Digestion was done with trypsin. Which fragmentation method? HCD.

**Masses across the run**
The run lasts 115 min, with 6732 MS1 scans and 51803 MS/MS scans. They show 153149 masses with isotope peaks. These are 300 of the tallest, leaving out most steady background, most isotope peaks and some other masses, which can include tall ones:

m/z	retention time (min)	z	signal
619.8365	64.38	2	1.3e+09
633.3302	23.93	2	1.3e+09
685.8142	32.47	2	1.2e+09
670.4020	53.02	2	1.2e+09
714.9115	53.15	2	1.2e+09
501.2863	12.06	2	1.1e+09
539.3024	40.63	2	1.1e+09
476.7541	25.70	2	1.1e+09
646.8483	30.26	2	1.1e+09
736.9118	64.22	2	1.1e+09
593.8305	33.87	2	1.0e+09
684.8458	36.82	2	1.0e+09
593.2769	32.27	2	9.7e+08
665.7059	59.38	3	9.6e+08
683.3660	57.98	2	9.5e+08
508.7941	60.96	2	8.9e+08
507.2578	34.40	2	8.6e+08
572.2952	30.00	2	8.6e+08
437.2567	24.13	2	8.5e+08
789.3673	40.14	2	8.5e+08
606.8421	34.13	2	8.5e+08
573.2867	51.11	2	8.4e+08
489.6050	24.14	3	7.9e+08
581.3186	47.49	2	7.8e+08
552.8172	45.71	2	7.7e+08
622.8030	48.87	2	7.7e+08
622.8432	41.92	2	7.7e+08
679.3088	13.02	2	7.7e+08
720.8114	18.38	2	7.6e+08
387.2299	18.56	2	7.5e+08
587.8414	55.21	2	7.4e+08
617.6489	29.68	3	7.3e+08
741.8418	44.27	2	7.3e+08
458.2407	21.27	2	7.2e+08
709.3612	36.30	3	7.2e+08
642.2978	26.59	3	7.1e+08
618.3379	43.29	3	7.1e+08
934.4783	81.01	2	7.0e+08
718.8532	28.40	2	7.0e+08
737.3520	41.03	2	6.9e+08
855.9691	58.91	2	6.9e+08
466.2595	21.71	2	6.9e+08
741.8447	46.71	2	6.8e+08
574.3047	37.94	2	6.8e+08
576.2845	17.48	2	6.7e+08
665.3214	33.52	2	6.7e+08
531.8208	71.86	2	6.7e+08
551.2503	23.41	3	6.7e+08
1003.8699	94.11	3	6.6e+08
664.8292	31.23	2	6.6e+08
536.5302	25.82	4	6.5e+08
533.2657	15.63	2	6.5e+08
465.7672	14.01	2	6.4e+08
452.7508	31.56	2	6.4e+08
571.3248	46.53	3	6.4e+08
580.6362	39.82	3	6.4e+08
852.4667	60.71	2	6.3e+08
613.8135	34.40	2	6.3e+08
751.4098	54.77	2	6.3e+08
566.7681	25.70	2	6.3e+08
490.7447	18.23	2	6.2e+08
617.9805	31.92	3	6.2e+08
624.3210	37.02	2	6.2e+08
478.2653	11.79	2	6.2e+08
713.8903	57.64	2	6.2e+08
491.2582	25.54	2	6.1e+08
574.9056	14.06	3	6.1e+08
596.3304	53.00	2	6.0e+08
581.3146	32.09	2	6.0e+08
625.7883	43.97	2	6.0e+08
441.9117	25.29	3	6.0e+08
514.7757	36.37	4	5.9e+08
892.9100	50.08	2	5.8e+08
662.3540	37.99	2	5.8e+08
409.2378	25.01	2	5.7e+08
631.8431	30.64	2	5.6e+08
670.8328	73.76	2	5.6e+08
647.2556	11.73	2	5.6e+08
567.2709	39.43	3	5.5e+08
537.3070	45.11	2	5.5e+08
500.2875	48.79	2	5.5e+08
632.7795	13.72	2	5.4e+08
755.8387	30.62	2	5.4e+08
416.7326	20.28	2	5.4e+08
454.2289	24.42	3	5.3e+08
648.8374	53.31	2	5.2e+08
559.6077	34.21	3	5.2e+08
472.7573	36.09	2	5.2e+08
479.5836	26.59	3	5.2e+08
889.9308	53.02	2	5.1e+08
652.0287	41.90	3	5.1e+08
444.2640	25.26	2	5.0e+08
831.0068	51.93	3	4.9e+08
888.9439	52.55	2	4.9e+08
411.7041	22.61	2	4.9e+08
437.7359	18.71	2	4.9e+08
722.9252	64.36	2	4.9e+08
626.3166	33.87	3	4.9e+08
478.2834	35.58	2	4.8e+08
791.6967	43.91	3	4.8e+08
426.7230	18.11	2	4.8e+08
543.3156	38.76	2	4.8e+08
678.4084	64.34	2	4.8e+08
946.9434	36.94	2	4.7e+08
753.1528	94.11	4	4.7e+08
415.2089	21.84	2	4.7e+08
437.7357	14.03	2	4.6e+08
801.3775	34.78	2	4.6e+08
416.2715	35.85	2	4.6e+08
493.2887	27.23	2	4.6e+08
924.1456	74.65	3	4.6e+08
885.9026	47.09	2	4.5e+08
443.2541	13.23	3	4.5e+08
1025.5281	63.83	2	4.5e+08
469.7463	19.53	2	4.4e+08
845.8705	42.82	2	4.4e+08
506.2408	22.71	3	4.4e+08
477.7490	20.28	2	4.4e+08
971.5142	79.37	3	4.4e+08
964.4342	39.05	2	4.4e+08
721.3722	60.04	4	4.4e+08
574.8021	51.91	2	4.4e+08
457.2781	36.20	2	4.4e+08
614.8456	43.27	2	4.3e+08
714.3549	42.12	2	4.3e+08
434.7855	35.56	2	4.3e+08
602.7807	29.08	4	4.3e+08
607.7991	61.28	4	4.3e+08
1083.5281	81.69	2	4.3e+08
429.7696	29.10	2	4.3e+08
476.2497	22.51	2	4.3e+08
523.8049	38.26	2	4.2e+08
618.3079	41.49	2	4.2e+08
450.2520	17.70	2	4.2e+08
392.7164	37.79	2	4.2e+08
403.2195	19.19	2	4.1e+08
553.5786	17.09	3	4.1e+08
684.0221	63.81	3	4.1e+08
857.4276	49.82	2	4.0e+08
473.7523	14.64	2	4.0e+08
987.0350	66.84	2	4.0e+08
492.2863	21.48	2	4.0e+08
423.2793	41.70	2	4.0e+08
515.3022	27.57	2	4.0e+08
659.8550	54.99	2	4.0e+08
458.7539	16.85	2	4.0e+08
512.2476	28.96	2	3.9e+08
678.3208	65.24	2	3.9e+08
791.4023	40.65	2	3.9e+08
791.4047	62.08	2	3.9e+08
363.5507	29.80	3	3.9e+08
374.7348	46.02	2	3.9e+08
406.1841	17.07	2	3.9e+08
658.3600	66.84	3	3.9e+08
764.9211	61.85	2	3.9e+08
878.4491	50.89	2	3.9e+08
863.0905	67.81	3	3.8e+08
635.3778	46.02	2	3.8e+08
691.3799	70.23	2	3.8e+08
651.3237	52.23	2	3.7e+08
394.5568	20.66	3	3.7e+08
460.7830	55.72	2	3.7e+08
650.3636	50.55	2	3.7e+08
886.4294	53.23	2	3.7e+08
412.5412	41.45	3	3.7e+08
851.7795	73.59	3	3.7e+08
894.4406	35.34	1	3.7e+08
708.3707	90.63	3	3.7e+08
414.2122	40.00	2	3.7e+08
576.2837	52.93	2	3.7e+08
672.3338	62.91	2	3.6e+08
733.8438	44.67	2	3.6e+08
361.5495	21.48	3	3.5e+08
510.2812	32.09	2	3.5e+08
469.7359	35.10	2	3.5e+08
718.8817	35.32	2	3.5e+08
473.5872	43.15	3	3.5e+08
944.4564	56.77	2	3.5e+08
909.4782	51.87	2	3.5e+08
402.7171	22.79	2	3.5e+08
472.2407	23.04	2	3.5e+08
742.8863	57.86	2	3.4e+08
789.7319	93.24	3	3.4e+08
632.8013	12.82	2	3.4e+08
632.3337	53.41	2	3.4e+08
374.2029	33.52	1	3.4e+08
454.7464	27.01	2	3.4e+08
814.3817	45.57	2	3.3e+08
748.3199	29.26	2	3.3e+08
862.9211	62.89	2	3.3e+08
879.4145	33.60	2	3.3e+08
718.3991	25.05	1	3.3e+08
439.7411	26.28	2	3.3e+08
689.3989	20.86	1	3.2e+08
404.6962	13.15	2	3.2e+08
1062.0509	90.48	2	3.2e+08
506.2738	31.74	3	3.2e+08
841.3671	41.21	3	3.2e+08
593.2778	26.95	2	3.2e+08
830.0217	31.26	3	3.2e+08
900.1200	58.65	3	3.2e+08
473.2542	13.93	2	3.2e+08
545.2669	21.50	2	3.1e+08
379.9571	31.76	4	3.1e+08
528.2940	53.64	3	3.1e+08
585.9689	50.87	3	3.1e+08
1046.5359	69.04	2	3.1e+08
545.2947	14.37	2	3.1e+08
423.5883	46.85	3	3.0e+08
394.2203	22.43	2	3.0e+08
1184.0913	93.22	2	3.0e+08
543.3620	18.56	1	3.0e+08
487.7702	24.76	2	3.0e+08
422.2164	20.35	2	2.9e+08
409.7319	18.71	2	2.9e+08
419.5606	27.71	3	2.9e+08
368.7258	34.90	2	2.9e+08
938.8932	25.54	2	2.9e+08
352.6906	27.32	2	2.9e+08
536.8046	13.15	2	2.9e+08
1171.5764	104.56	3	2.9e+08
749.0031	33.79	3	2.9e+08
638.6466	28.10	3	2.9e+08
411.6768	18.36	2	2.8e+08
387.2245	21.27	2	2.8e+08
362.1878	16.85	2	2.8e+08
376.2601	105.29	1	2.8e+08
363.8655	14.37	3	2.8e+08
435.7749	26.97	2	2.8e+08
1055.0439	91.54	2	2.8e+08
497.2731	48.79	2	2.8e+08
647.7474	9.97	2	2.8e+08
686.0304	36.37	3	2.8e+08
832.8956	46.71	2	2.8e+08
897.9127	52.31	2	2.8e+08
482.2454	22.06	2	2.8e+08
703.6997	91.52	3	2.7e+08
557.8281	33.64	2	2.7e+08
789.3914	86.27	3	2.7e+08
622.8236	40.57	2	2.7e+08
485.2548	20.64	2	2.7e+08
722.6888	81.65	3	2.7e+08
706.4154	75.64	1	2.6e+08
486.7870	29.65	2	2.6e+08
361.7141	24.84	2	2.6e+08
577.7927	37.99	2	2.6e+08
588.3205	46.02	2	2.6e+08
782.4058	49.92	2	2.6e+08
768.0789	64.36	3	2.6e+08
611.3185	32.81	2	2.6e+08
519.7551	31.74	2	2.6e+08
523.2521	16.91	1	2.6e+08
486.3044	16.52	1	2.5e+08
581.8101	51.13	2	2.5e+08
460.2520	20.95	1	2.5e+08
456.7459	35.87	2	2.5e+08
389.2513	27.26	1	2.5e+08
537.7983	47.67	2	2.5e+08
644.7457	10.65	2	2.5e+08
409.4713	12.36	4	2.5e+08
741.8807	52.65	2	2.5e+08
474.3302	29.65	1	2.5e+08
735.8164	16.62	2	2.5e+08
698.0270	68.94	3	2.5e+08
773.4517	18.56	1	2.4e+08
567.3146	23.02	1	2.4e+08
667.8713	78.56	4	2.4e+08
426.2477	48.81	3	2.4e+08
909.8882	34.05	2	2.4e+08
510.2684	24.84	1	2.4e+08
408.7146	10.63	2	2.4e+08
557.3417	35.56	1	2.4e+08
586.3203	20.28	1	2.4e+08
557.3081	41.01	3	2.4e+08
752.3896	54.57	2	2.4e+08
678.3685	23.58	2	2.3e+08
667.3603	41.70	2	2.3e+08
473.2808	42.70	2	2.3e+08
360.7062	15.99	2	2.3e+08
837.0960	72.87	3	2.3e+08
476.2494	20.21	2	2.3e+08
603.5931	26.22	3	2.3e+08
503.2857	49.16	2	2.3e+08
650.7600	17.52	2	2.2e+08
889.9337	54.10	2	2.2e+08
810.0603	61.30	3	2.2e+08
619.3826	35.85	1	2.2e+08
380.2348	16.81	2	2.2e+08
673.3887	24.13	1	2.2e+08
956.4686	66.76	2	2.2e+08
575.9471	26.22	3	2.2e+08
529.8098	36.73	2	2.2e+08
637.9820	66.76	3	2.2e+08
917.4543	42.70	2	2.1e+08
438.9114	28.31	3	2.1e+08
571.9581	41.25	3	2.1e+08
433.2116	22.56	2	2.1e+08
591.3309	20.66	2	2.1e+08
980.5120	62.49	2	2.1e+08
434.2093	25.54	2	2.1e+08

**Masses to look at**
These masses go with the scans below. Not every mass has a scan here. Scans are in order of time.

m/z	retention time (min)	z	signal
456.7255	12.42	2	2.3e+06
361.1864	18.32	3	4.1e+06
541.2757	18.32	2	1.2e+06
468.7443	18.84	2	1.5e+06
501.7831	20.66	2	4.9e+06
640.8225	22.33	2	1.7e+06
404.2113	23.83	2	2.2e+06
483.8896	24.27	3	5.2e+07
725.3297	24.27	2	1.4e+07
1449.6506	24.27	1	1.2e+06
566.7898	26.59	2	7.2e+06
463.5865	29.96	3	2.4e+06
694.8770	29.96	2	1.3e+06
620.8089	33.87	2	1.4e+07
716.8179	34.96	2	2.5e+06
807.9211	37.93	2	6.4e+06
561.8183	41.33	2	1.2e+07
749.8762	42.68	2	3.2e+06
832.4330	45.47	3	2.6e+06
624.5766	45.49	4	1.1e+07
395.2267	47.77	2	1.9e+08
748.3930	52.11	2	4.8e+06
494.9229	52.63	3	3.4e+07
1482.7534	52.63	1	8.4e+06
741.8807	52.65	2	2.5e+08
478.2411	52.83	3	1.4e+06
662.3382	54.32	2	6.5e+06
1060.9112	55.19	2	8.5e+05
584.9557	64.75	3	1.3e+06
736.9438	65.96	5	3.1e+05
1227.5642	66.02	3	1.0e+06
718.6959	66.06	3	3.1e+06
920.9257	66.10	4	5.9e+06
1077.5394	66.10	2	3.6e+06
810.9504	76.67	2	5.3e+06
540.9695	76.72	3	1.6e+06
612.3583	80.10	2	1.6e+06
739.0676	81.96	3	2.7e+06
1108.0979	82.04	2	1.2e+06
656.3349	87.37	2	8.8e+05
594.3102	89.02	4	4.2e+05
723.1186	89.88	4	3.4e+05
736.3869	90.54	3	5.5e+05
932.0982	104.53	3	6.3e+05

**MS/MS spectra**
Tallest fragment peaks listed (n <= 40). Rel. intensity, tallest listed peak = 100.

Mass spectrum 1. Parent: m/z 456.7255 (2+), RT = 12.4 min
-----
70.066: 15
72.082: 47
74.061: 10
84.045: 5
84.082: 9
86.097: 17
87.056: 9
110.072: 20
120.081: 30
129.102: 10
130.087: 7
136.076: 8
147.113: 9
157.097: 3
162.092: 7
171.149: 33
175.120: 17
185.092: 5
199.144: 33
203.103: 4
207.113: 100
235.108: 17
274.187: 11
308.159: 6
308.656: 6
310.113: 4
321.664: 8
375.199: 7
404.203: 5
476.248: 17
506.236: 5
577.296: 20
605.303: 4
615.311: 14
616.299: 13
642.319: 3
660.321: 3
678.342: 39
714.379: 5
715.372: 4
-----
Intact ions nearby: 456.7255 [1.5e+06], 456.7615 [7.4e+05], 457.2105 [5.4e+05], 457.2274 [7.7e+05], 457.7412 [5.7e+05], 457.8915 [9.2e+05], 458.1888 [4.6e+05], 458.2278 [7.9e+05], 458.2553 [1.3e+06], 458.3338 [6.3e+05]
Assignment: YATSVSER - 0.90 / YAMSWVR - 0.10
Identified fragments (top candidate):
imm V	72.08
imm T	74.06
imm E-H2O	84.05
imm Y	136.08
y1	175.12
a2	207.11
b2	235.11
a3	308.16
y7^2	375.20
y5	577.30
y6	678.34

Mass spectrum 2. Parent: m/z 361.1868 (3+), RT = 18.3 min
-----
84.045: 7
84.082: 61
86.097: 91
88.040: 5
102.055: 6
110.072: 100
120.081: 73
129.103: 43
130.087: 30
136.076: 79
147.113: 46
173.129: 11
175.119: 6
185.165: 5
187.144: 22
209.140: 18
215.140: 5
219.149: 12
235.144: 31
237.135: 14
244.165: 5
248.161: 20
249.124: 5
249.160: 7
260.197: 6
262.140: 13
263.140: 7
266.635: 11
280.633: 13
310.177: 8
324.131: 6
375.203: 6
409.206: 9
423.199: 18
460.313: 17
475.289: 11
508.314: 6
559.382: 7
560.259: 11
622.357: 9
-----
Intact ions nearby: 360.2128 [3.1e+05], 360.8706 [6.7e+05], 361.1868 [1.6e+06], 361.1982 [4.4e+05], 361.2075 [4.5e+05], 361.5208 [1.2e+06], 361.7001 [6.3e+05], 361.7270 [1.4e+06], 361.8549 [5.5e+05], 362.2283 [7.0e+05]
Assignment: HVADHLFDK - 0.99
Identified fragments:
imm K-NH3	84.08
imm L/I	86.10
imm D	88.04
imm H	110.07
imm F	120.08
y1-H2O	129.10
y1-NH3	130.09
y1	147.11
a2	209.14
b2	237.14
y2	262.14
b5^2	280.63
int. ADH	324.13
y3	409.21
b4	423.20
b5	560.26

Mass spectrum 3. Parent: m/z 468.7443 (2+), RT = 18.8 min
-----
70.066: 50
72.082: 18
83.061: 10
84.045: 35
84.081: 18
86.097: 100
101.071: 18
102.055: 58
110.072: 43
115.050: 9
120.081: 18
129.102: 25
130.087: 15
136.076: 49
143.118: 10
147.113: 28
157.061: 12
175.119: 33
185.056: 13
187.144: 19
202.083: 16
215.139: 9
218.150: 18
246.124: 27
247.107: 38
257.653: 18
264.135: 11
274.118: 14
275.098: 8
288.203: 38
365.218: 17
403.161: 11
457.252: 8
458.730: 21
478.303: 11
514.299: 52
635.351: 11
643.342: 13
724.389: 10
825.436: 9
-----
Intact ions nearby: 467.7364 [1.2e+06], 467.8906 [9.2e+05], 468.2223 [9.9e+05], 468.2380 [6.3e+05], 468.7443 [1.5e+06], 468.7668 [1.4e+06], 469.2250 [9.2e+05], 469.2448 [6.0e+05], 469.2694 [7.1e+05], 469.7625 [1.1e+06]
Assignment: SNQELFAK - 0.99
Identified fragments:
imm E-H2O	84.05
imm K-NH3	84.08
imm L/I	86.10
imm Q	101.07
imm E	102.06
imm F	120.08
y1-H2O	129.10
y1-NH3	130.09
y1	147.11
b2-NH3	185.06
b2	202.08
y2	218.15
y3	365.22
y4	478.30

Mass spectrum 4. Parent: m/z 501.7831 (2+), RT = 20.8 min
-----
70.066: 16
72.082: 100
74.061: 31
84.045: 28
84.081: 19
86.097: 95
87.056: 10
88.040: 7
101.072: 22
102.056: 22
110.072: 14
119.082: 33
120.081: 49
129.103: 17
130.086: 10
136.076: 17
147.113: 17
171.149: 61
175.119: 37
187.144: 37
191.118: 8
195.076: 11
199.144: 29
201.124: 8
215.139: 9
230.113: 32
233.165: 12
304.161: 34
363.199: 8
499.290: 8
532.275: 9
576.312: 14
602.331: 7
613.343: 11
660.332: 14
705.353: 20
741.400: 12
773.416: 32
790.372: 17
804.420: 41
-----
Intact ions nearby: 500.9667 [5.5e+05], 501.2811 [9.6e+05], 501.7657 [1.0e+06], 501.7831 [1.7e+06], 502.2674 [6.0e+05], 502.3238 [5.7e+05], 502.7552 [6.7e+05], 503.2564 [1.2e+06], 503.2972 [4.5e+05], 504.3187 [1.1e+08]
Assignment: VVVENLSSR - 0.99
Identified fragments:
imm V	72.08
imm E-H2O	84.05
imm L/I	86.10
imm N	87.06
imm E	102.06
a2	171.15
y1	175.12
b2	199.14
int. LS	201.12
y5	576.31
y6	705.35
y7	804.42

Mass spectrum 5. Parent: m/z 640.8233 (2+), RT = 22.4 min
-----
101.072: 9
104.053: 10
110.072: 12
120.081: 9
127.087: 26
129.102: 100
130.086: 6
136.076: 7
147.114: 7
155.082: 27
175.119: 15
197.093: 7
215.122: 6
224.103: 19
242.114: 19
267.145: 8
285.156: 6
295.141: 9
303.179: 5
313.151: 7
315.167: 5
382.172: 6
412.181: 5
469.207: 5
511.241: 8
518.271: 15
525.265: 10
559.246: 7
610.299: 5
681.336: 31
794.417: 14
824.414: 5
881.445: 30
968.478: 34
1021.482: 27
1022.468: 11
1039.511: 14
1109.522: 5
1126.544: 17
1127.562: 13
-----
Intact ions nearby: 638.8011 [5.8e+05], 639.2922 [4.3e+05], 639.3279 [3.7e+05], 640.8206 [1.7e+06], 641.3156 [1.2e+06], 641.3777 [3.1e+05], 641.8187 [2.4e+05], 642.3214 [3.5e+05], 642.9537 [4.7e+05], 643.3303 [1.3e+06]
Assignment: GPSASSLYSQGAR - 0.90
Identified fragments:
imm Q	101.07
a2	127.09
imm Y	136.08
b2	155.08
y1	175.12
b3-H2O	224.10
b3	242.11
a4	285.16
b4-H2O	295.14
y3	303.18
b4	313.15
b5-H2O	382.17
b6-H2O	469.21
y5	518.27
y6	681.34
y7	794.42
y8	881.45
y9	968.48
y10	1039.51
y11-NH3	1109.52
y11	1126.54

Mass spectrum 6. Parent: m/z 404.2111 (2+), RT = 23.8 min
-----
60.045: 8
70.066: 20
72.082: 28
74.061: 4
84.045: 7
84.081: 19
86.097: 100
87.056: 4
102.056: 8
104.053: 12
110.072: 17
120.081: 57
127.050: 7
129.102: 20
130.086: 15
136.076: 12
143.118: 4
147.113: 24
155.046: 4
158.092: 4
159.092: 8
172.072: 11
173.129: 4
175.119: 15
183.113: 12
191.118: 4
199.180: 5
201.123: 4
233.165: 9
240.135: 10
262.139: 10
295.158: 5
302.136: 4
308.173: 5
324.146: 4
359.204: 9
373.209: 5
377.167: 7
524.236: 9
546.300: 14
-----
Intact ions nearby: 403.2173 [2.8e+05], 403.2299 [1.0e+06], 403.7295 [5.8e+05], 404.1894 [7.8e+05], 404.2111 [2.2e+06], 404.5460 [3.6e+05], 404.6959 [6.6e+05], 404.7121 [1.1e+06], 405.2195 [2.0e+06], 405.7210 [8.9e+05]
Assignment: FAHASFK - 0.50 / another sequence or form - 0.50
Identified fragments:
imm S	60.05
imm K-NH3	84.08
imm H	110.07
imm F	120.08
y1-H2O	129.10
y1-NH3	130.09
y1	147.11
a2	191.12
y5^2	295.16

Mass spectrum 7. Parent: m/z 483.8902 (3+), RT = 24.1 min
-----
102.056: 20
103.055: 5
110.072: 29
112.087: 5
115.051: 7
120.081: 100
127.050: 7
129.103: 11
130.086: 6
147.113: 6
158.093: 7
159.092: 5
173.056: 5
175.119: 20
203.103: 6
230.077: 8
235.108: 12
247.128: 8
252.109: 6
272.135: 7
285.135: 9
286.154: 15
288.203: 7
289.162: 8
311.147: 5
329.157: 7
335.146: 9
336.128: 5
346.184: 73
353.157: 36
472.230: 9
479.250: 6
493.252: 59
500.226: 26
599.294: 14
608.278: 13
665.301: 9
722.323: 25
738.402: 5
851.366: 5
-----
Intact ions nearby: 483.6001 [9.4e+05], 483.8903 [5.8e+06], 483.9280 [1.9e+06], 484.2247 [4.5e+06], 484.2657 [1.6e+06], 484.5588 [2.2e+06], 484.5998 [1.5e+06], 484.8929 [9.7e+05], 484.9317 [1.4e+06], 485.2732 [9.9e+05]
Assignment: TNHFVEGGDFGNR - 0.99
Identified fragments:
imm E	102.06
imm H	110.07
imm R-NH3	112.09
int. GG	115.05
imm F	120.08
y1-NH3	158.09
int. GD	173.06
y1	175.12
int. GGD	230.08
y4^2	247.13
int. NH	252.11
y2-NH3	272.14
int. HF	285.14
y2	289.16
y3-NH3	329.16
b3-H2O	335.15
b3-NH3	336.13
y3	346.18
b3	353.16
a4	472.23
y4	493.25
b4	500.23
b5	599.29
y5	608.28
y6	665.30
y7	722.32
y8	851.37

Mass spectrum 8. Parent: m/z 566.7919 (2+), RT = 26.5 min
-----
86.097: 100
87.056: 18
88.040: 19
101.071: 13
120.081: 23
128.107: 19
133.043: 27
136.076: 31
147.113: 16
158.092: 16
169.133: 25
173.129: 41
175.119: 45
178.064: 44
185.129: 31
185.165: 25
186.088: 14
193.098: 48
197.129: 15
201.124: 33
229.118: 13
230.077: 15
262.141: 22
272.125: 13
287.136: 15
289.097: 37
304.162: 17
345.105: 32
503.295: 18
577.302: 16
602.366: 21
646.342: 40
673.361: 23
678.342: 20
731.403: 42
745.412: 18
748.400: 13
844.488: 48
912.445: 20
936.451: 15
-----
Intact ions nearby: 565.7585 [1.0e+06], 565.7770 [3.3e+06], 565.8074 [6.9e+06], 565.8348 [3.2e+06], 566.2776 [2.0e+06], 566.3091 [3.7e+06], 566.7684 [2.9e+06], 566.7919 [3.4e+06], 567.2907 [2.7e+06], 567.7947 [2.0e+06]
Assignment: C(cam)QIEVSQIR - 0.99
Identified fragments:
imm L/I	86.10
imm Q	101.07
a1	133.04
y1-NH3	158.09
y1	175.12
b2	289.10
y4	503.30
y5	602.37
y6	731.40
y7	844.49

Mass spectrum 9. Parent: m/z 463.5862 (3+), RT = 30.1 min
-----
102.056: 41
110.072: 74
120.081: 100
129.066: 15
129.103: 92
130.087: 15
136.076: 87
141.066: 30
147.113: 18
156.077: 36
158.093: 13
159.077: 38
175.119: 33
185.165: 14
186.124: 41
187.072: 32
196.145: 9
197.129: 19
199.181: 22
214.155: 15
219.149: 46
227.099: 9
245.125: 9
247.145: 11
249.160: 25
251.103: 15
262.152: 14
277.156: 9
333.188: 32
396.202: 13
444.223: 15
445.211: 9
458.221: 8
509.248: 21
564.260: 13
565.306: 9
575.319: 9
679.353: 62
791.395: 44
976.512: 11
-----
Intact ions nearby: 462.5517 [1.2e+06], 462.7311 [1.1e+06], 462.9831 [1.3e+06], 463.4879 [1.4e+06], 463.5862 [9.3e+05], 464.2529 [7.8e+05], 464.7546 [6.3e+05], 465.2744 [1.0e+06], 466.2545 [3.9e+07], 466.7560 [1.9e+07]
Assignment: GELIGKPEFAAEK - 0.90
Identified fragments:
imm E	102.06
imm F	120.08
y1-H2O	129.10
y1-NH3	130.09
y1	147.11
a2	159.08
b2	187.07
y7^2	396.20
int. PEFA	445.21
y7	791.40
y9	976.51

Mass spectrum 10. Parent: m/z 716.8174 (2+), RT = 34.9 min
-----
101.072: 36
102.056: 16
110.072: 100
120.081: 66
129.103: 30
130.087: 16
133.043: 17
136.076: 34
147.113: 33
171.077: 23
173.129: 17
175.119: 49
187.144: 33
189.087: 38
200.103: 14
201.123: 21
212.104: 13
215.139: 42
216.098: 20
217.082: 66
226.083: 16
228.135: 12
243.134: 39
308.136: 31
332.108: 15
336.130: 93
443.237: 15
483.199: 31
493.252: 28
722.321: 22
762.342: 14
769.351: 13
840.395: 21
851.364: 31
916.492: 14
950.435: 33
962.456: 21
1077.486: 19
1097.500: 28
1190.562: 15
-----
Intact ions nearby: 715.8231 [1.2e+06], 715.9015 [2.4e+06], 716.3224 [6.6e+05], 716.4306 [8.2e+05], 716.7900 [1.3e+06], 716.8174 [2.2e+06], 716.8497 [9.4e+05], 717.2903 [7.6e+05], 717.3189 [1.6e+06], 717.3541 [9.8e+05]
Relative to scan 7, the neutral mass is about 17.03 Da lighter. The peaks in common include scan 7's y1, y4, y7 and y8. Moved by the same mass: that scan's b3 to 336.13, b4 to 483.20.
Assignment: TN(-nh3)HFVEGGDFGNR - 0.65 / another sequence or form - 0.35
Identified fragments:
imm E	102.06
imm H	110.07
imm F	120.08
a2	171.08
y1	175.12
a3	308.14
b3	336.13
b4	483.20
y4	493.25
y7	722.32
y8	851.36
y9	950.44
y10	1097.50

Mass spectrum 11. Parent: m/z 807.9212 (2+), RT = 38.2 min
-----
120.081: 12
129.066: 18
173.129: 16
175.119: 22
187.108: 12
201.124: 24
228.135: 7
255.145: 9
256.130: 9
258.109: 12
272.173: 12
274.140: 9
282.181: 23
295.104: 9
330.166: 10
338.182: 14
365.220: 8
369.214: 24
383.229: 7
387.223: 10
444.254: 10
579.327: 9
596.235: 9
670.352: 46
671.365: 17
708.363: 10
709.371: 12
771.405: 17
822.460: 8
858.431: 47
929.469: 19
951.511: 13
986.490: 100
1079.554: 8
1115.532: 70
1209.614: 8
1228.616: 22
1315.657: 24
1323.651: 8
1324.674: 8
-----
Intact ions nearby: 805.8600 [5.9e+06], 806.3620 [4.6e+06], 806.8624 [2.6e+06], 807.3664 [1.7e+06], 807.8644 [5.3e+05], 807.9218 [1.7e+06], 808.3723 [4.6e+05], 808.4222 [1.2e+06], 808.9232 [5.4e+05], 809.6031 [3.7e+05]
Assignment: LSVSLEGASTPETAPR - 0.99
Identified fragments:
int. GA	129.07
a2	173.13
y1	175.12
int. SV	187.11
b2	201.12
y2-NH3	255.15
int. SVS-H2O	256.13
int. EGA	258.11
y2	272.17
int. SVS	274.14
b3-H2O	282.18
int. SLE	330.17
b4-H2O	369.21
b4	387.22
y4	444.25
y6	670.35
y7	771.41
y8	858.43
y9	929.47
y10	986.49
y11	1115.53
y12	1228.62
y13	1315.66

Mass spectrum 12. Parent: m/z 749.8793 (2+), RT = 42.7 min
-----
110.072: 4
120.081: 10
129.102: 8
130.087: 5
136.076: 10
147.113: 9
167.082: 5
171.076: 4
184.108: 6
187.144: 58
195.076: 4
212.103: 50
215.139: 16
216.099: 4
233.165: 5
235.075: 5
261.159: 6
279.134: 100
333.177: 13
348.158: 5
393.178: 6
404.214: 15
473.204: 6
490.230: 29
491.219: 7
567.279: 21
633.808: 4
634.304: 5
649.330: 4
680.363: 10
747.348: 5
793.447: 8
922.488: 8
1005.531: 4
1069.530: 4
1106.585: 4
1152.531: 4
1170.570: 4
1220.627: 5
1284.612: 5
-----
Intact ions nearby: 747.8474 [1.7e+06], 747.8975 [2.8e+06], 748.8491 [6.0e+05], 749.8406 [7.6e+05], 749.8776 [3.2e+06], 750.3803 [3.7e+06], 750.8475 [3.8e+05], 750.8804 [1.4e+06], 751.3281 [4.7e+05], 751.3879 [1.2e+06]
Assignment: TLNTM(ox)ELIYAGEK - 0.99
Identified fragments:
y1-H2O	129.10
y1-NH3	130.09
imm Y	136.08
y1	147.11
a2	187.14
b2	215.14
int. NT	216.10
y3	333.18
y4	404.21
int. TM(ox)EL	491.22
y5	567.28
y11-H2O^2	633.81
y11-NH3^2	634.30
y6	680.36
y7	793.45
y8	922.49
y9-CH4SO	1005.53
y9	1069.53
y10	1170.57
y11	1284.61

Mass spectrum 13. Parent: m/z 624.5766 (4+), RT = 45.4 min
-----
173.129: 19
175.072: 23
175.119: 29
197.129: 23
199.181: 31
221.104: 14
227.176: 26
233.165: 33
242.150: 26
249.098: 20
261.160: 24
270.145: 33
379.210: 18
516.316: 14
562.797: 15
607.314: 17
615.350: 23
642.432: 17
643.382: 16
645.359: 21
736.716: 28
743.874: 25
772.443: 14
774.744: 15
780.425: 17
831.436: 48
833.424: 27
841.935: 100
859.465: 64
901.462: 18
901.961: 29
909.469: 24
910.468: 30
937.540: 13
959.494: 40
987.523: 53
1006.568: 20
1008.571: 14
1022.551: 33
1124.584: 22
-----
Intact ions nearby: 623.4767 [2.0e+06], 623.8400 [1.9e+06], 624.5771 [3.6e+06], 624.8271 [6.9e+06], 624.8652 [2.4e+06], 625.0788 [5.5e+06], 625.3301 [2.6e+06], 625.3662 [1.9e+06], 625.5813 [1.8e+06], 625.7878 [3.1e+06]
Assignment: SSLFLQHPVFNTHQSEQQLVR - 0.99
Identified fragments:
b2	175.07
y1	175.12
int. PV	197.13
int. LF-CO	233.17
int. LQ	242.15
int. LF	261.16
b3-H2O	270.15
int. LQH	379.21
y9^2	562.80
y15^3	607.31
y18^3	736.72
y12^2	743.87
y14-NH3^2	833.42
y14^2	841.94
y7	859.47
y15-H2O^2	901.46
y15-H2O^2 isotope	901.96
y8	987.52
y9	1124.58

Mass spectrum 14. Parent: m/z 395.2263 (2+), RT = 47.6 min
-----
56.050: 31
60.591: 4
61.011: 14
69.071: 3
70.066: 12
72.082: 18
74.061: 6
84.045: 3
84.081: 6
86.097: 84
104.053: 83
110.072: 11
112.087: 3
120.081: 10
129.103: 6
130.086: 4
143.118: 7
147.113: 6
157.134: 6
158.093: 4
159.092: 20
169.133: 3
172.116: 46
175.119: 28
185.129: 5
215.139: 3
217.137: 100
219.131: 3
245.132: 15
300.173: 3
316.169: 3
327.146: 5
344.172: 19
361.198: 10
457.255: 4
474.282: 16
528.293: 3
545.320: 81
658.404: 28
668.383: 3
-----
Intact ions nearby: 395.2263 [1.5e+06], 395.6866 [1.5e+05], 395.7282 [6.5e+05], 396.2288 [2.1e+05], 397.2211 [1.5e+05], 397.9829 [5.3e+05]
Assignment: unknown

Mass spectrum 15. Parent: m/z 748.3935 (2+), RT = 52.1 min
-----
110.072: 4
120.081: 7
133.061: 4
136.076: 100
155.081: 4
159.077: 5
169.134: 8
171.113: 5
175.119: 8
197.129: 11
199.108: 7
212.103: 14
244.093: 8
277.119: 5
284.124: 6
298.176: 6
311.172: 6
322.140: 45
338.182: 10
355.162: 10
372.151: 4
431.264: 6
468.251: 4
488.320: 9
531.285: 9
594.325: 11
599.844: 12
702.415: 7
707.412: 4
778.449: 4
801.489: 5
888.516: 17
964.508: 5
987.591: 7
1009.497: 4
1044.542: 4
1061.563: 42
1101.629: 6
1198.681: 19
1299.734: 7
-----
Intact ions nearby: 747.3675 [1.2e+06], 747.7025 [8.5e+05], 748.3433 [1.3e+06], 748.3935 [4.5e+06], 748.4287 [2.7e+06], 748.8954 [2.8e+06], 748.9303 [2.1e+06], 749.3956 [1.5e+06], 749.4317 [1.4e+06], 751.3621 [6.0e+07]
Assignment: TGYLPGEAIYGNLK - 0.99
Identified fragments:
imm Y	136.08
int. PG	155.08
b2	159.08
int. PGE	284.12
b3	322.14
int. PGEA	355.16
y4	431.26
y10^2	531.29
y5	594.33
y6	707.41
y7	778.45
y9	964.51
y10-NH3	1044.54
y10	1061.56

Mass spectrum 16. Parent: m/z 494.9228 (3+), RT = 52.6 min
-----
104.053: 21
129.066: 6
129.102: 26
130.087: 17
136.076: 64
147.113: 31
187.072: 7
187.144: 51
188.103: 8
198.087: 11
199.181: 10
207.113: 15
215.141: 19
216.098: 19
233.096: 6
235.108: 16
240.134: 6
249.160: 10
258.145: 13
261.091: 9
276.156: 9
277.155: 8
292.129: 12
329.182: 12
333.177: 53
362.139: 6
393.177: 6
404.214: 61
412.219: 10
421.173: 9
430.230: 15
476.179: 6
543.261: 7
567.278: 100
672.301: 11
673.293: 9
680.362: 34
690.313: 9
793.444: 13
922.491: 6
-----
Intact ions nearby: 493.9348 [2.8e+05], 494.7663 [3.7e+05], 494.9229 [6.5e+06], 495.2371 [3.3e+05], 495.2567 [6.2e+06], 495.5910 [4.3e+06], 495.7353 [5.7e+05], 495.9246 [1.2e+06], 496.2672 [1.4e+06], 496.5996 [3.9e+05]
Relative to scan 12, the neutral mass is about 16.00 Da lighter. Shared peaks include scan 12's b2, y1, y3, y4, y5, y6, y7 and y8.
Assignment: TLNTMELIYAGEK - 0.99
Identified fragments:
imm M	104.05
int. AG	129.07
y1-H2O	129.10
y1-NH3	130.09
imm Y	136.08
y1	147.11
int. GE	187.07
a2	187.14
int. NT-CO	188.10
int. NT-H2O	198.09
int. YA-CO	207.11
b2	215.14
int. NT	216.10
int. TM	233.10
int. YA	235.11
int. IY-CO	249.16
y2-H2O	258.15
int. ME	261.09
y2	276.16
int. IY	277.16
int. YAG	292.13
b3	329.18
y3	333.18
int. TME	362.14
y4	404.21
b4-H2O	412.22
int. YAGE	421.17
b4	430.23
int. NTME	476.18
b5-H2O	543.26
y5	567.28
b6-H2O	672.30
b6-NH3	673.29
y6	680.36
b6	690.31
y7	793.44
y8	922.49

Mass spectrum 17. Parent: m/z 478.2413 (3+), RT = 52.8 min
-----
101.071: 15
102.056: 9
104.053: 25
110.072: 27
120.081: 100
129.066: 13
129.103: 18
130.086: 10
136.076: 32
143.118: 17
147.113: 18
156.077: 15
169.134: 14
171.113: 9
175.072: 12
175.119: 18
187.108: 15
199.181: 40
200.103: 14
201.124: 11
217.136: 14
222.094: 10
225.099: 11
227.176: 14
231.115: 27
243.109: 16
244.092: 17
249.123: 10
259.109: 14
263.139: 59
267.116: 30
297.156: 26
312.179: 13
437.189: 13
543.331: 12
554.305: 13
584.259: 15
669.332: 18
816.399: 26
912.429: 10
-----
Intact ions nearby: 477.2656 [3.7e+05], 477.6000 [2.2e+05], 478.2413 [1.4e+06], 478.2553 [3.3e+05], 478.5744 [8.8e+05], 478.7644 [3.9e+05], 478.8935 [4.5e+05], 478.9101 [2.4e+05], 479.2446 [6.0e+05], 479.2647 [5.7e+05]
Assignment: ILMYTNLFGHSH - 0.95
Identified fragments:
imm M	104.05
imm H	110.07
imm F	120.08
imm Y	136.08
y1	156.08
a2	199.18
y2-H2O	225.10
b2	227.18
y2	243.11
y4	437.19
y5	584.26
y8	912.43

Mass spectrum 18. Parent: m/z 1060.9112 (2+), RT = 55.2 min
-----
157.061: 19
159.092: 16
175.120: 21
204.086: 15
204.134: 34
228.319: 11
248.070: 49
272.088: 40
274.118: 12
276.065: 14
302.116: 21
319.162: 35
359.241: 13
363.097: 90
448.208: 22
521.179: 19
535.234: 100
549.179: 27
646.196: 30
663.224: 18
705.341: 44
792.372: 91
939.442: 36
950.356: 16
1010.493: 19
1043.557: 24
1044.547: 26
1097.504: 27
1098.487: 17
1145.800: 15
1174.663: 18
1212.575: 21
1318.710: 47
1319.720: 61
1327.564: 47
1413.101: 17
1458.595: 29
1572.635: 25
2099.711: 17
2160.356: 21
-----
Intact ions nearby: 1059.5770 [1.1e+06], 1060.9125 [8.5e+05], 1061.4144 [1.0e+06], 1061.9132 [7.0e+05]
Assignment: SC(cam)DWNMDDSAFSGISEDGK - 0.99
Identified fragments:
imm W	159.09
y2	204.13
b2	248.07
int. DW-CO	274.12
int. C(cam)D	276.07
int. DW	302.12
y3	319.16
b3	363.10
y4	448.21
a4	521.18
y5	535.23
b4	549.18
b5-NH3	646.20
b5	663.22
y7	705.34
y8	792.37
y9	939.44
y10	1010.49
y11	1097.50
y13	1327.56
y14	1458.60
y15	1572.64

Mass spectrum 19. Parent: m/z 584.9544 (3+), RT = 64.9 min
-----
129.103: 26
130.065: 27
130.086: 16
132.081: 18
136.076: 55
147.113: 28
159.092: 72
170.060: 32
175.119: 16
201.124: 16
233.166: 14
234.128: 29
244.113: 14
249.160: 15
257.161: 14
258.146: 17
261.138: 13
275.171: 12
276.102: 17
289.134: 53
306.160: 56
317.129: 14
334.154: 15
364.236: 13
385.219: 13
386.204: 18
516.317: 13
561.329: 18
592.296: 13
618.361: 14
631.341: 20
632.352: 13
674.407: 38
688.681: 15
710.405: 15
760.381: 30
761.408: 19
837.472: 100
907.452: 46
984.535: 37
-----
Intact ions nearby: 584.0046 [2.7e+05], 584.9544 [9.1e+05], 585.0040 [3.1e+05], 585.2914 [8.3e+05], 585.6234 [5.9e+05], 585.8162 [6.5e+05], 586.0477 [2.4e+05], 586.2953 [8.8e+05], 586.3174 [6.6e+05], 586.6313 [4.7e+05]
Assignment: SGMVAAESIFEDIQQK - 0.90
Identified fragments:
y1-H2O	129.10
y1-NH3	130.09
y1	147.11
y2-H2O	257.16
y2-NH3	258.15
y2	275.17
b3	276.10
y3-H2O	385.22
y3-NH3	386.20
y4	516.32
y5	631.34
y6	760.38
y7	907.45

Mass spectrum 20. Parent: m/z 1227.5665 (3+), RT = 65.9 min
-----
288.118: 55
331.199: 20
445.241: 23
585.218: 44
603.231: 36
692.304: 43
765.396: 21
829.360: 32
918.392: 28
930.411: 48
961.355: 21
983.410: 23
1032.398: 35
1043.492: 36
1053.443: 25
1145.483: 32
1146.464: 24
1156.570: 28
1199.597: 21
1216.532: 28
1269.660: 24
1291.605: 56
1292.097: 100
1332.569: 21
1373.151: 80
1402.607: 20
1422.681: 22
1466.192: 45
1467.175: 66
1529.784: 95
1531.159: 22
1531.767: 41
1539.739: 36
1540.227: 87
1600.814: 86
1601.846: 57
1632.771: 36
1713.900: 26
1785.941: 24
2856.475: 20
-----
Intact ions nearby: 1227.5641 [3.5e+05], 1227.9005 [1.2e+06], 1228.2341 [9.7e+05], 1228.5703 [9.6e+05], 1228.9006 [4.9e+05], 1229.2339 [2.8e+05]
Assignment: TDAEGEFSVYGEEDETHAIAPYLLITHSC(cam)NPSK - 0.99
Identified fragments:
b3	288.12
y3	331.20
y4	445.24
b6-H2O	585.22
b6	603.23
y6	692.30
y13^2	765.40
y7	829.36
b9-H2O	918.39
y8	930.41
y9	1043.49
y10	1156.57
y11	1269.66
y23^2	1291.61
y23^2 isotope	1292.10
y24^2	1373.15
y25^2	1422.68
y26^2	1466.19
y13	1529.78
y27^2	1539.74
y14	1600.81
y29^2	1632.77
y15	1713.90

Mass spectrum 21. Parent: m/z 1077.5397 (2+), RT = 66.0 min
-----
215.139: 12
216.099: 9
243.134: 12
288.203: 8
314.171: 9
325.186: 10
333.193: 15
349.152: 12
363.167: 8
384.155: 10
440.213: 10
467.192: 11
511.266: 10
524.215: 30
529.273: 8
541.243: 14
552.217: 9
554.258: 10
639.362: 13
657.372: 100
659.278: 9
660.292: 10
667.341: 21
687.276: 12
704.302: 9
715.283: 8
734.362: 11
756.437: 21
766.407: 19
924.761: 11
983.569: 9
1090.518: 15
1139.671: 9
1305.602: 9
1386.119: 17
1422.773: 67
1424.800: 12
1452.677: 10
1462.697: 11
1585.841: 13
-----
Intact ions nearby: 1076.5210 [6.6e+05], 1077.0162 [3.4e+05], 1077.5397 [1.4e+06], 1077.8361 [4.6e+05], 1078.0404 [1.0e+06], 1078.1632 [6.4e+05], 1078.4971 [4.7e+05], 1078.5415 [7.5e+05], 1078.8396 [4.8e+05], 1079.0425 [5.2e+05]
Assignment: YGQGYYPGEGVNIVPGGLWK - 0.90
Identified fragments:
int. PGGL	325.19
y2	333.19
b3	349.15
int. GYY	384.16
int. PGEGV	440.21
int. PGGLW	511.27
int. PGEGVN	554.26
y6	657.37
y7	756.44
y9	983.57
y14	1422.77
y15	1585.84

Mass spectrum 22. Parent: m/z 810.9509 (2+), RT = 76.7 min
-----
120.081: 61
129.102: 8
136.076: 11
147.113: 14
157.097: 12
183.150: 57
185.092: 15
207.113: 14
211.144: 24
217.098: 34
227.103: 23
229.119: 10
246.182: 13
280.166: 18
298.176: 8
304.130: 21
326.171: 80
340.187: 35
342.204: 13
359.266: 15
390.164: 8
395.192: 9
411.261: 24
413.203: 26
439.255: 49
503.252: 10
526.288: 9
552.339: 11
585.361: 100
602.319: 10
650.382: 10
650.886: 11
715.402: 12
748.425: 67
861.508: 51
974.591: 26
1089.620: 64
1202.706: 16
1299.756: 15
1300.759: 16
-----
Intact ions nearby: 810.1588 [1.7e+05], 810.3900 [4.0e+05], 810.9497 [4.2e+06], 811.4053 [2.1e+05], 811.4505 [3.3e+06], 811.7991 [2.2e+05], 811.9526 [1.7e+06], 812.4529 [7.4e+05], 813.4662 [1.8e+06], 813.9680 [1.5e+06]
Assignment: FSSPIDIIYPELVK - 0.99
Identified fragments:
imm F	120.08
y1-H2O	129.10
imm Y	136.08
y1	147.11
int. SP-CO	157.10
int. PI-CO	183.15
int. SP	185.09
a2	207.11
int. PI	211.14
b2-H2O	217.10
int. PE	227.10
int. ID	229.12
y2	246.18
int. SPI-H2O	280.17
int. SPI	298.18
b3-H2O	304.13
int. PID	326.17
int. PEL	340.19
int. IDI	342.20
y3	359.27
int. YPE	390.16
int. SPID	413.20
int. PIDI	439.26
int. IYPE	503.25
int. PIDII	552.34
y5	585.36
y11^2	650.38
y11^2 isotope	650.89
int. PIDIIY	715.40
y6	748.43
y7	861.51
y8	974.59
y9	1089.62
y10	1202.71
y11	1299.76
y11 isotope	1300.76

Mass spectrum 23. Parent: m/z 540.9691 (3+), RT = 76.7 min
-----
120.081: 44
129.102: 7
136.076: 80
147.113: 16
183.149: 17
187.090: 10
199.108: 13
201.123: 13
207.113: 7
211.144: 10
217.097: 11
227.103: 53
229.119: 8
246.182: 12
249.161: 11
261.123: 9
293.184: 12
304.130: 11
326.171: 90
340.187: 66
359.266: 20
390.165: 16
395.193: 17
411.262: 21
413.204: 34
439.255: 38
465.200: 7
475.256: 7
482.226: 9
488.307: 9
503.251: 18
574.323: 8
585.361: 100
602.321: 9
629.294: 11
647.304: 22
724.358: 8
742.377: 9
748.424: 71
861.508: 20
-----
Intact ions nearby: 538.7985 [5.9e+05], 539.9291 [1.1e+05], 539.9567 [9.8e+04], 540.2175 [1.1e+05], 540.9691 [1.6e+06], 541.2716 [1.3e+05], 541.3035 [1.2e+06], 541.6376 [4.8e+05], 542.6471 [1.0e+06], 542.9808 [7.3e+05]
The same neutral mass as scan 22, at another charge and at about the same time. Shared peaks include scan 22's y1, y2, y3, y5, y6 and y7.
Assignment: FSSPIDIIYPELVK - 0.99
Identified fragments:
imm F	120.08
y1-H2O	129.10
imm Y	136.08
y1	147.11
int. PI-CO	183.15
int. PE-CO	199.11
int. ID-CO	201.12
a2	207.11
int. PI	211.14
b2-H2O	217.10
int. PE	227.10
int. ID	229.12
y2	246.18
int. YP	261.12
y5^2	293.18
b3-H2O	304.13
int. PID	326.17
int. PEL	340.19
y3	359.27
int. YPE	390.17
int. SPID	413.20
int. PIDI	439.26
y4	488.31
int. IYPE	503.25
y5	585.36
b6-H2O	629.29
b6	647.30
b7-H2O	742.38
y6	748.42
y7	861.51

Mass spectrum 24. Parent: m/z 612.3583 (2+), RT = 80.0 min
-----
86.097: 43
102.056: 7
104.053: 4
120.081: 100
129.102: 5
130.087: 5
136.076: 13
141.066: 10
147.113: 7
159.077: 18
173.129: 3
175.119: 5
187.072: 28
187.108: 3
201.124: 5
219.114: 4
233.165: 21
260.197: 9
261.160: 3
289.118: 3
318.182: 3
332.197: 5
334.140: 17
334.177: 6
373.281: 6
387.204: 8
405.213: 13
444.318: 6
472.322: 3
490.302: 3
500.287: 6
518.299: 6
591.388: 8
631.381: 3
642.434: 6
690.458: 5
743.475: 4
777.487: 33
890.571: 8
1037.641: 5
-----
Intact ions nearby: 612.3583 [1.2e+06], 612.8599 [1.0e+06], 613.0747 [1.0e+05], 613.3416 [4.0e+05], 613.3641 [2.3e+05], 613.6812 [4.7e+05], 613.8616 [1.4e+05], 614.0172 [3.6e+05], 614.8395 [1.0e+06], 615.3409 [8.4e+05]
Assignment: GEFISVFALLK - 0.99
Identified fragments:
imm L/I	86.10
imm E	102.06
imm F	120.08
y1-H2O	129.10
y1-NH3	130.09
y1	147.11
a2	159.08
int. IS-CO	173.13
b2	187.07
int. SV	187.11
int. IS	201.12
int. FA	219.11
int. FI-CO	233.17
y2	260.20
int. FI	261.16
int. VFA	318.18
int. FAL	332.20
b3	334.14
int. SVF	334.18
y3	373.28
int. SVFA	405.21
y4	444.32
y5	591.39
y6	690.46
y7	777.49
y8	890.57
y9	1037.64

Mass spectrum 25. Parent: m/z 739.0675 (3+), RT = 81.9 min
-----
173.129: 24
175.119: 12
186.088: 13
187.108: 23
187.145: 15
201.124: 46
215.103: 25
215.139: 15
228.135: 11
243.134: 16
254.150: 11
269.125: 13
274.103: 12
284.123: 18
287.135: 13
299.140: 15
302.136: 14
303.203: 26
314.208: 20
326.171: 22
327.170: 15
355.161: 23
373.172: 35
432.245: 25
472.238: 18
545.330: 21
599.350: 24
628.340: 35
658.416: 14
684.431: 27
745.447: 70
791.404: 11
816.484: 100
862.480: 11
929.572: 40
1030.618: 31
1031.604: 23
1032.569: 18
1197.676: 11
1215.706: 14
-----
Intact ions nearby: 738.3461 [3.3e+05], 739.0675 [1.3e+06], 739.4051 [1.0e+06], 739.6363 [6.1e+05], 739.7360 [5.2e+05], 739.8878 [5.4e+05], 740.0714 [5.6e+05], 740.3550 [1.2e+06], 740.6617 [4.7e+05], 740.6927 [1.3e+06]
Assignment: VDSAVQSALEGQTLASLLEGVK - 0.99
Identified fragments:
int. SL-CO	173.13
int. GQ	186.09
a2	187.11
int. TL-CO	187.15
int. SL	201.12
b2	215.10
int. TL	215.14
int. VQ	228.14
int. LE	243.13
int. QSA-H2O	269.13
int. DSA	274.10
b3-H2O	284.12
int. QSA	287.14
b3	302.14
y3	303.20
int. SLL	314.21
b4-H2O	355.16
b4	373.17
y4	432.25
b5	472.24
y5	545.33
y12-H2O^2	599.35
y6	658.42
y7	745.45
y8	816.48
y9	929.57
y10	1030.62
y12-H2O	1197.68
y12	1215.71

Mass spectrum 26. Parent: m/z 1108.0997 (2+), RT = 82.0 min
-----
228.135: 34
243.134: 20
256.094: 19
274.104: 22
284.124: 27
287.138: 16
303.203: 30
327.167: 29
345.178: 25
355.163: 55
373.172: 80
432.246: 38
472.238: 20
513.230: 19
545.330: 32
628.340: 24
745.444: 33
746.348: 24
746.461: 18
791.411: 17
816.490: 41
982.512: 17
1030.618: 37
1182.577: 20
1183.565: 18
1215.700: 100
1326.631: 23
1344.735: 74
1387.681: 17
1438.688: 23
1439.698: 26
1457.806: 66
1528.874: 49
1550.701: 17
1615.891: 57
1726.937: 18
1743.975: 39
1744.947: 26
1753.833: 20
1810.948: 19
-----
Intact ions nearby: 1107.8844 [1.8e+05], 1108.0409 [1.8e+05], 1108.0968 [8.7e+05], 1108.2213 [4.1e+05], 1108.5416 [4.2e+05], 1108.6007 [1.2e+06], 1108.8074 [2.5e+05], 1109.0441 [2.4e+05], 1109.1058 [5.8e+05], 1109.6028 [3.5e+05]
Same neutral mass as scan 25, at another charge and at about the same time. Shared peaks include scan 25's b5, y3, y4, y5, y7, y8, y10 and y12.
Assignment: VDSAVQSALEGQTLASLLEGVK - 0.99
Identified fragments:
int. VQ	228.14
int. LE	243.13
int. DSA-H2O	256.09
int. DSA	274.10
b3-H2O	284.12
int. QSA	287.14
y3	303.20
a4	345.18
b4-H2O	355.16
b4	373.17
y4	432.25
b5	472.24
y5	545.33
y7	745.44
y8	816.49
y10	1030.62
y12	1215.70
y13	1344.74
y14	1457.81
y15	1528.87
y16	1615.89
y17-NH3	1726.94
y17	1743.98

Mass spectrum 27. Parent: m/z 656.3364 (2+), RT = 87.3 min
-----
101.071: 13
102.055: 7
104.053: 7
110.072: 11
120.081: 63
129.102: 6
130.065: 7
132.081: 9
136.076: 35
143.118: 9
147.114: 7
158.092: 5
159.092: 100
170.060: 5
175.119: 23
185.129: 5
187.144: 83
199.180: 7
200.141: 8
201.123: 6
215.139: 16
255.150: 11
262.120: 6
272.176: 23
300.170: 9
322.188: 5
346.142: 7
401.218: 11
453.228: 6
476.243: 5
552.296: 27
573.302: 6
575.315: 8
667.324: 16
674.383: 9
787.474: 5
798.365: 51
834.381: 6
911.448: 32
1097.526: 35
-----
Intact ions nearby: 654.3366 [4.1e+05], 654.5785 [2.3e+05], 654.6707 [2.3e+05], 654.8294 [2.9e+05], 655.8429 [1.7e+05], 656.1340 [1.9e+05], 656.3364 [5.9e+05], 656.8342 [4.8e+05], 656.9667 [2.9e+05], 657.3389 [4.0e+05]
Assignment: TLWLMDVMFR - 0.99
Identified fragments:
imm M	104.05
imm F	120.08
y1-NH3	158.09
imm W	159.09
y1	175.12
a2	187.14
b2	215.14
int. LW-CO	272.18
int. LW	300.17
y2	322.19
int. MDV	346.14
b3	401.22
y3	453.23
y4	552.30
y5	667.32
y6	798.37
y7	911.45
y8	1097.53

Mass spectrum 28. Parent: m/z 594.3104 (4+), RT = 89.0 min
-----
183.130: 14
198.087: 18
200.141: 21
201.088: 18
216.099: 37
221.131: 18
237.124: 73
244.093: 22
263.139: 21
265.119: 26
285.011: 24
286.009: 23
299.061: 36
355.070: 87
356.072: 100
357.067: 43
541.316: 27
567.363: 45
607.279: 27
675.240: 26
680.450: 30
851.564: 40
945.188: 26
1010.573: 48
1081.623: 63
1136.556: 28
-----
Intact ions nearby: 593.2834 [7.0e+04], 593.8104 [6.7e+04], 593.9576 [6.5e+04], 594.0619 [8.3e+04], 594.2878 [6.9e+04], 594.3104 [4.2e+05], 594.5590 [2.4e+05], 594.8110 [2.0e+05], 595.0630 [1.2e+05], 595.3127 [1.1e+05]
Assignment: TYSQVATDAENLAC(cam)GLLHLGLK - 0.60 / another sequence or form - 0.40
Identified fragments:
a2	237.12
b2	265.12
y10^2	541.32
y5	567.36
y6	680.45
y9	1010.57
y10	1081.62

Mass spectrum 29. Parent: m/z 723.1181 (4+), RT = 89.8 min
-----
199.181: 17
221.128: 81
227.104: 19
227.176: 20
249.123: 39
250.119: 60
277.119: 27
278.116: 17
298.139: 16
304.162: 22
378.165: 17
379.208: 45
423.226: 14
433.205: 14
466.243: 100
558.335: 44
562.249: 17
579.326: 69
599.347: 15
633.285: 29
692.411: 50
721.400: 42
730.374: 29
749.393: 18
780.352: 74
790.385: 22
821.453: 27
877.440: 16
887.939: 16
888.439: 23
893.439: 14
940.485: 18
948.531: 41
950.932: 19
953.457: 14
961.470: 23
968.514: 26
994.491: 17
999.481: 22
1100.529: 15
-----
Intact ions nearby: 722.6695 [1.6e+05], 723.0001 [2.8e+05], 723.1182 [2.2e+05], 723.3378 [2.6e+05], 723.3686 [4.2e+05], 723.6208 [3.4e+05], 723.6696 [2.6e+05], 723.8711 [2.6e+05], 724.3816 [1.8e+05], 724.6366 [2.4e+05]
Assignment: NYPDDNHKPEIAIALTEFELLSGFR - 0.90
Identified fragments:
a2	250.12
b2	278.12
int. TEF	378.17
y3	379.21
y4	466.24
y5	579.33
y6	692.41
y7	821.45
b16-H2O^2	887.94
b16-NH3^2	888.44
b17^2	961.47
y8	968.51

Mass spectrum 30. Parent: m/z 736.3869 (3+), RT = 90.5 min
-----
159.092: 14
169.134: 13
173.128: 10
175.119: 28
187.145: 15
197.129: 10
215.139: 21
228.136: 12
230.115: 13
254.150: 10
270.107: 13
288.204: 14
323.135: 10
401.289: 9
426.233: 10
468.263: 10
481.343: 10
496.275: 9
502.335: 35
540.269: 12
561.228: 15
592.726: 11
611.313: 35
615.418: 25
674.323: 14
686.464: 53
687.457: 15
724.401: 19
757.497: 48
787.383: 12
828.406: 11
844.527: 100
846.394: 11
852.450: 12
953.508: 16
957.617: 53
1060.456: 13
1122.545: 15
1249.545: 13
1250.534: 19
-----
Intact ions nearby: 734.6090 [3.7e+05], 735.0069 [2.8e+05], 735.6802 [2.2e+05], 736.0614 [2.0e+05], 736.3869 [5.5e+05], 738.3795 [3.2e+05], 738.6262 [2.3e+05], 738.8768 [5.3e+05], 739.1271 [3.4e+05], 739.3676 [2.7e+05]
Assignment: unidentified
Some peaks fit a peptide that may have been co-isolated: GPDAGYIATSGC(cam)VLSAALTLIR (3+), giving y1 175.12, b3 270.11, y2 288.20, y3 401.29, y4 502.34, b6 561.23, y5 615.42, y7 757.50, y8 844.53, b9 846.39, b13 1249.55

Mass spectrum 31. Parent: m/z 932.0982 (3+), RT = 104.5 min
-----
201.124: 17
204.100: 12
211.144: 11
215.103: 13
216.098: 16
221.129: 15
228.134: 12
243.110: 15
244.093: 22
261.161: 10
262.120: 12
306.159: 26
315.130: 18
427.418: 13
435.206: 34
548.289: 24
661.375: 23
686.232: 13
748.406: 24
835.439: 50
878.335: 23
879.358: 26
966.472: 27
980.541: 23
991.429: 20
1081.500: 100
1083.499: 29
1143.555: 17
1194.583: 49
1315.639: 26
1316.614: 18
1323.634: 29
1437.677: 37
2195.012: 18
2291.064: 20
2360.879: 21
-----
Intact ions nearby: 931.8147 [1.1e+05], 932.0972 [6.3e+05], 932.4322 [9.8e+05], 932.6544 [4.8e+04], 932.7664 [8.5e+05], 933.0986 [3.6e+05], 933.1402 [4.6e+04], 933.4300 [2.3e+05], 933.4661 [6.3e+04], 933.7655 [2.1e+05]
Assignment: DAQNTYAMLTTFNEIDMSSLIEMR - 0.99
Identified fragments:
int. SL	201.12
int. NT	216.10
int. QN	243.11
int. NE	244.09
int. FN	262.12
y2	306.16
b3	315.13
y3	435.21
y4	548.29
y5	661.38
y6	748.41
y7	835.44
b8-NH3	878.34
y8	966.47
b9-NH3	991.43
y9	1081.50
y10	1194.58
y11	1323.63
y12	1437.68

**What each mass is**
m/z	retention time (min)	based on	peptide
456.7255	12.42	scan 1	YATSVSER
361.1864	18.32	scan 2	HVADHLFDK
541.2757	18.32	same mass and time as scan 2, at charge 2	HVADHLFDK
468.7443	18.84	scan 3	SNQELFAK
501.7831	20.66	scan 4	VVVENLSSR
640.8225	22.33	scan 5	GPSASSLYSQGAR
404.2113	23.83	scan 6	FAHASFK (uncertain)
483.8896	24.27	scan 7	TNHFVEGGDFGNR
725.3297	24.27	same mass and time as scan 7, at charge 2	TNHFVEGGDFGNR
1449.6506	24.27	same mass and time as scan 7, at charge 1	TNHFVEGGDFGNR
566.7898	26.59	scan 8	C(cam)QIEVSQIR
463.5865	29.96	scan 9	GELIGKPEFAAEK
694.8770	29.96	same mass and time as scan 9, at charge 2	GELIGKPEFAAEK
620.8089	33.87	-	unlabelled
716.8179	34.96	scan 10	TN(-nh3)HFVEGGDFGNR (uncertain)
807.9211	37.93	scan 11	LSVSLEGASTPETAPR
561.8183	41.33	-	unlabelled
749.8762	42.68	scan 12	TLNTM(ox)ELIYAGEK
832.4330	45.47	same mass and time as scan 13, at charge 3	SSLFLQHPVFNTHQSEQQLVR
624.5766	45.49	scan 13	SSLFLQHPVFNTHQSEQQLVR
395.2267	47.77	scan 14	unlabelled
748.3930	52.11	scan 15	TGYLPGEAIYGNLK
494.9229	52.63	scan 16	TLNTMELIYAGEK
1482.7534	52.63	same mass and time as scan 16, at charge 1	TLNTMELIYAGEK
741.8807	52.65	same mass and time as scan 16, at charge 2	TLNTMELIYAGEK
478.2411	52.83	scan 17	ILMYTNLFGHSH
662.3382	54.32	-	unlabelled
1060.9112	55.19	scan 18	SC(cam)DWNMDDSAFSGISEDGK
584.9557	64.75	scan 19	SGMVAAESIFEDIQQK
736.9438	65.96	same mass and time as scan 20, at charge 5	TDAEGEFSVYGEEDETHAIAPYLLITHSC(cam)NPSK
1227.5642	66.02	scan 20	TDAEGEFSVYGEEDETHAIAPYLLITHSC(cam)NPSK
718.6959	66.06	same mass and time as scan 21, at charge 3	YGQGYYPGEGVNIVPGGLWK
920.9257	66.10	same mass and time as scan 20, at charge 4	TDAEGEFSVYGEEDETHAIAPYLLITHSC(cam)NPSK
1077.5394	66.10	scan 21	YGQGYYPGEGVNIVPGGLWK
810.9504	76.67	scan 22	FSSPIDIIYPELVK
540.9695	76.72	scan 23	FSSPIDIIYPELVK
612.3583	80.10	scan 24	GEFISVFALLK
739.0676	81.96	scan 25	VDSAVQSALEGQTLASLLEGVK
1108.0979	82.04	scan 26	VDSAVQSALEGQTLASLLEGVK
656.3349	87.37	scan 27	TLWLMDVMFR
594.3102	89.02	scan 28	TYSQVATDAENLAC(cam)GLLHLGLK (uncertain)
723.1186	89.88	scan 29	NYPDDNHKPEIAIALTEFELLSGFR
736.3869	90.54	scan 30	unlabelled
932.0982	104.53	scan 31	DAQNTYAMLTTFNEIDMSSLIEMR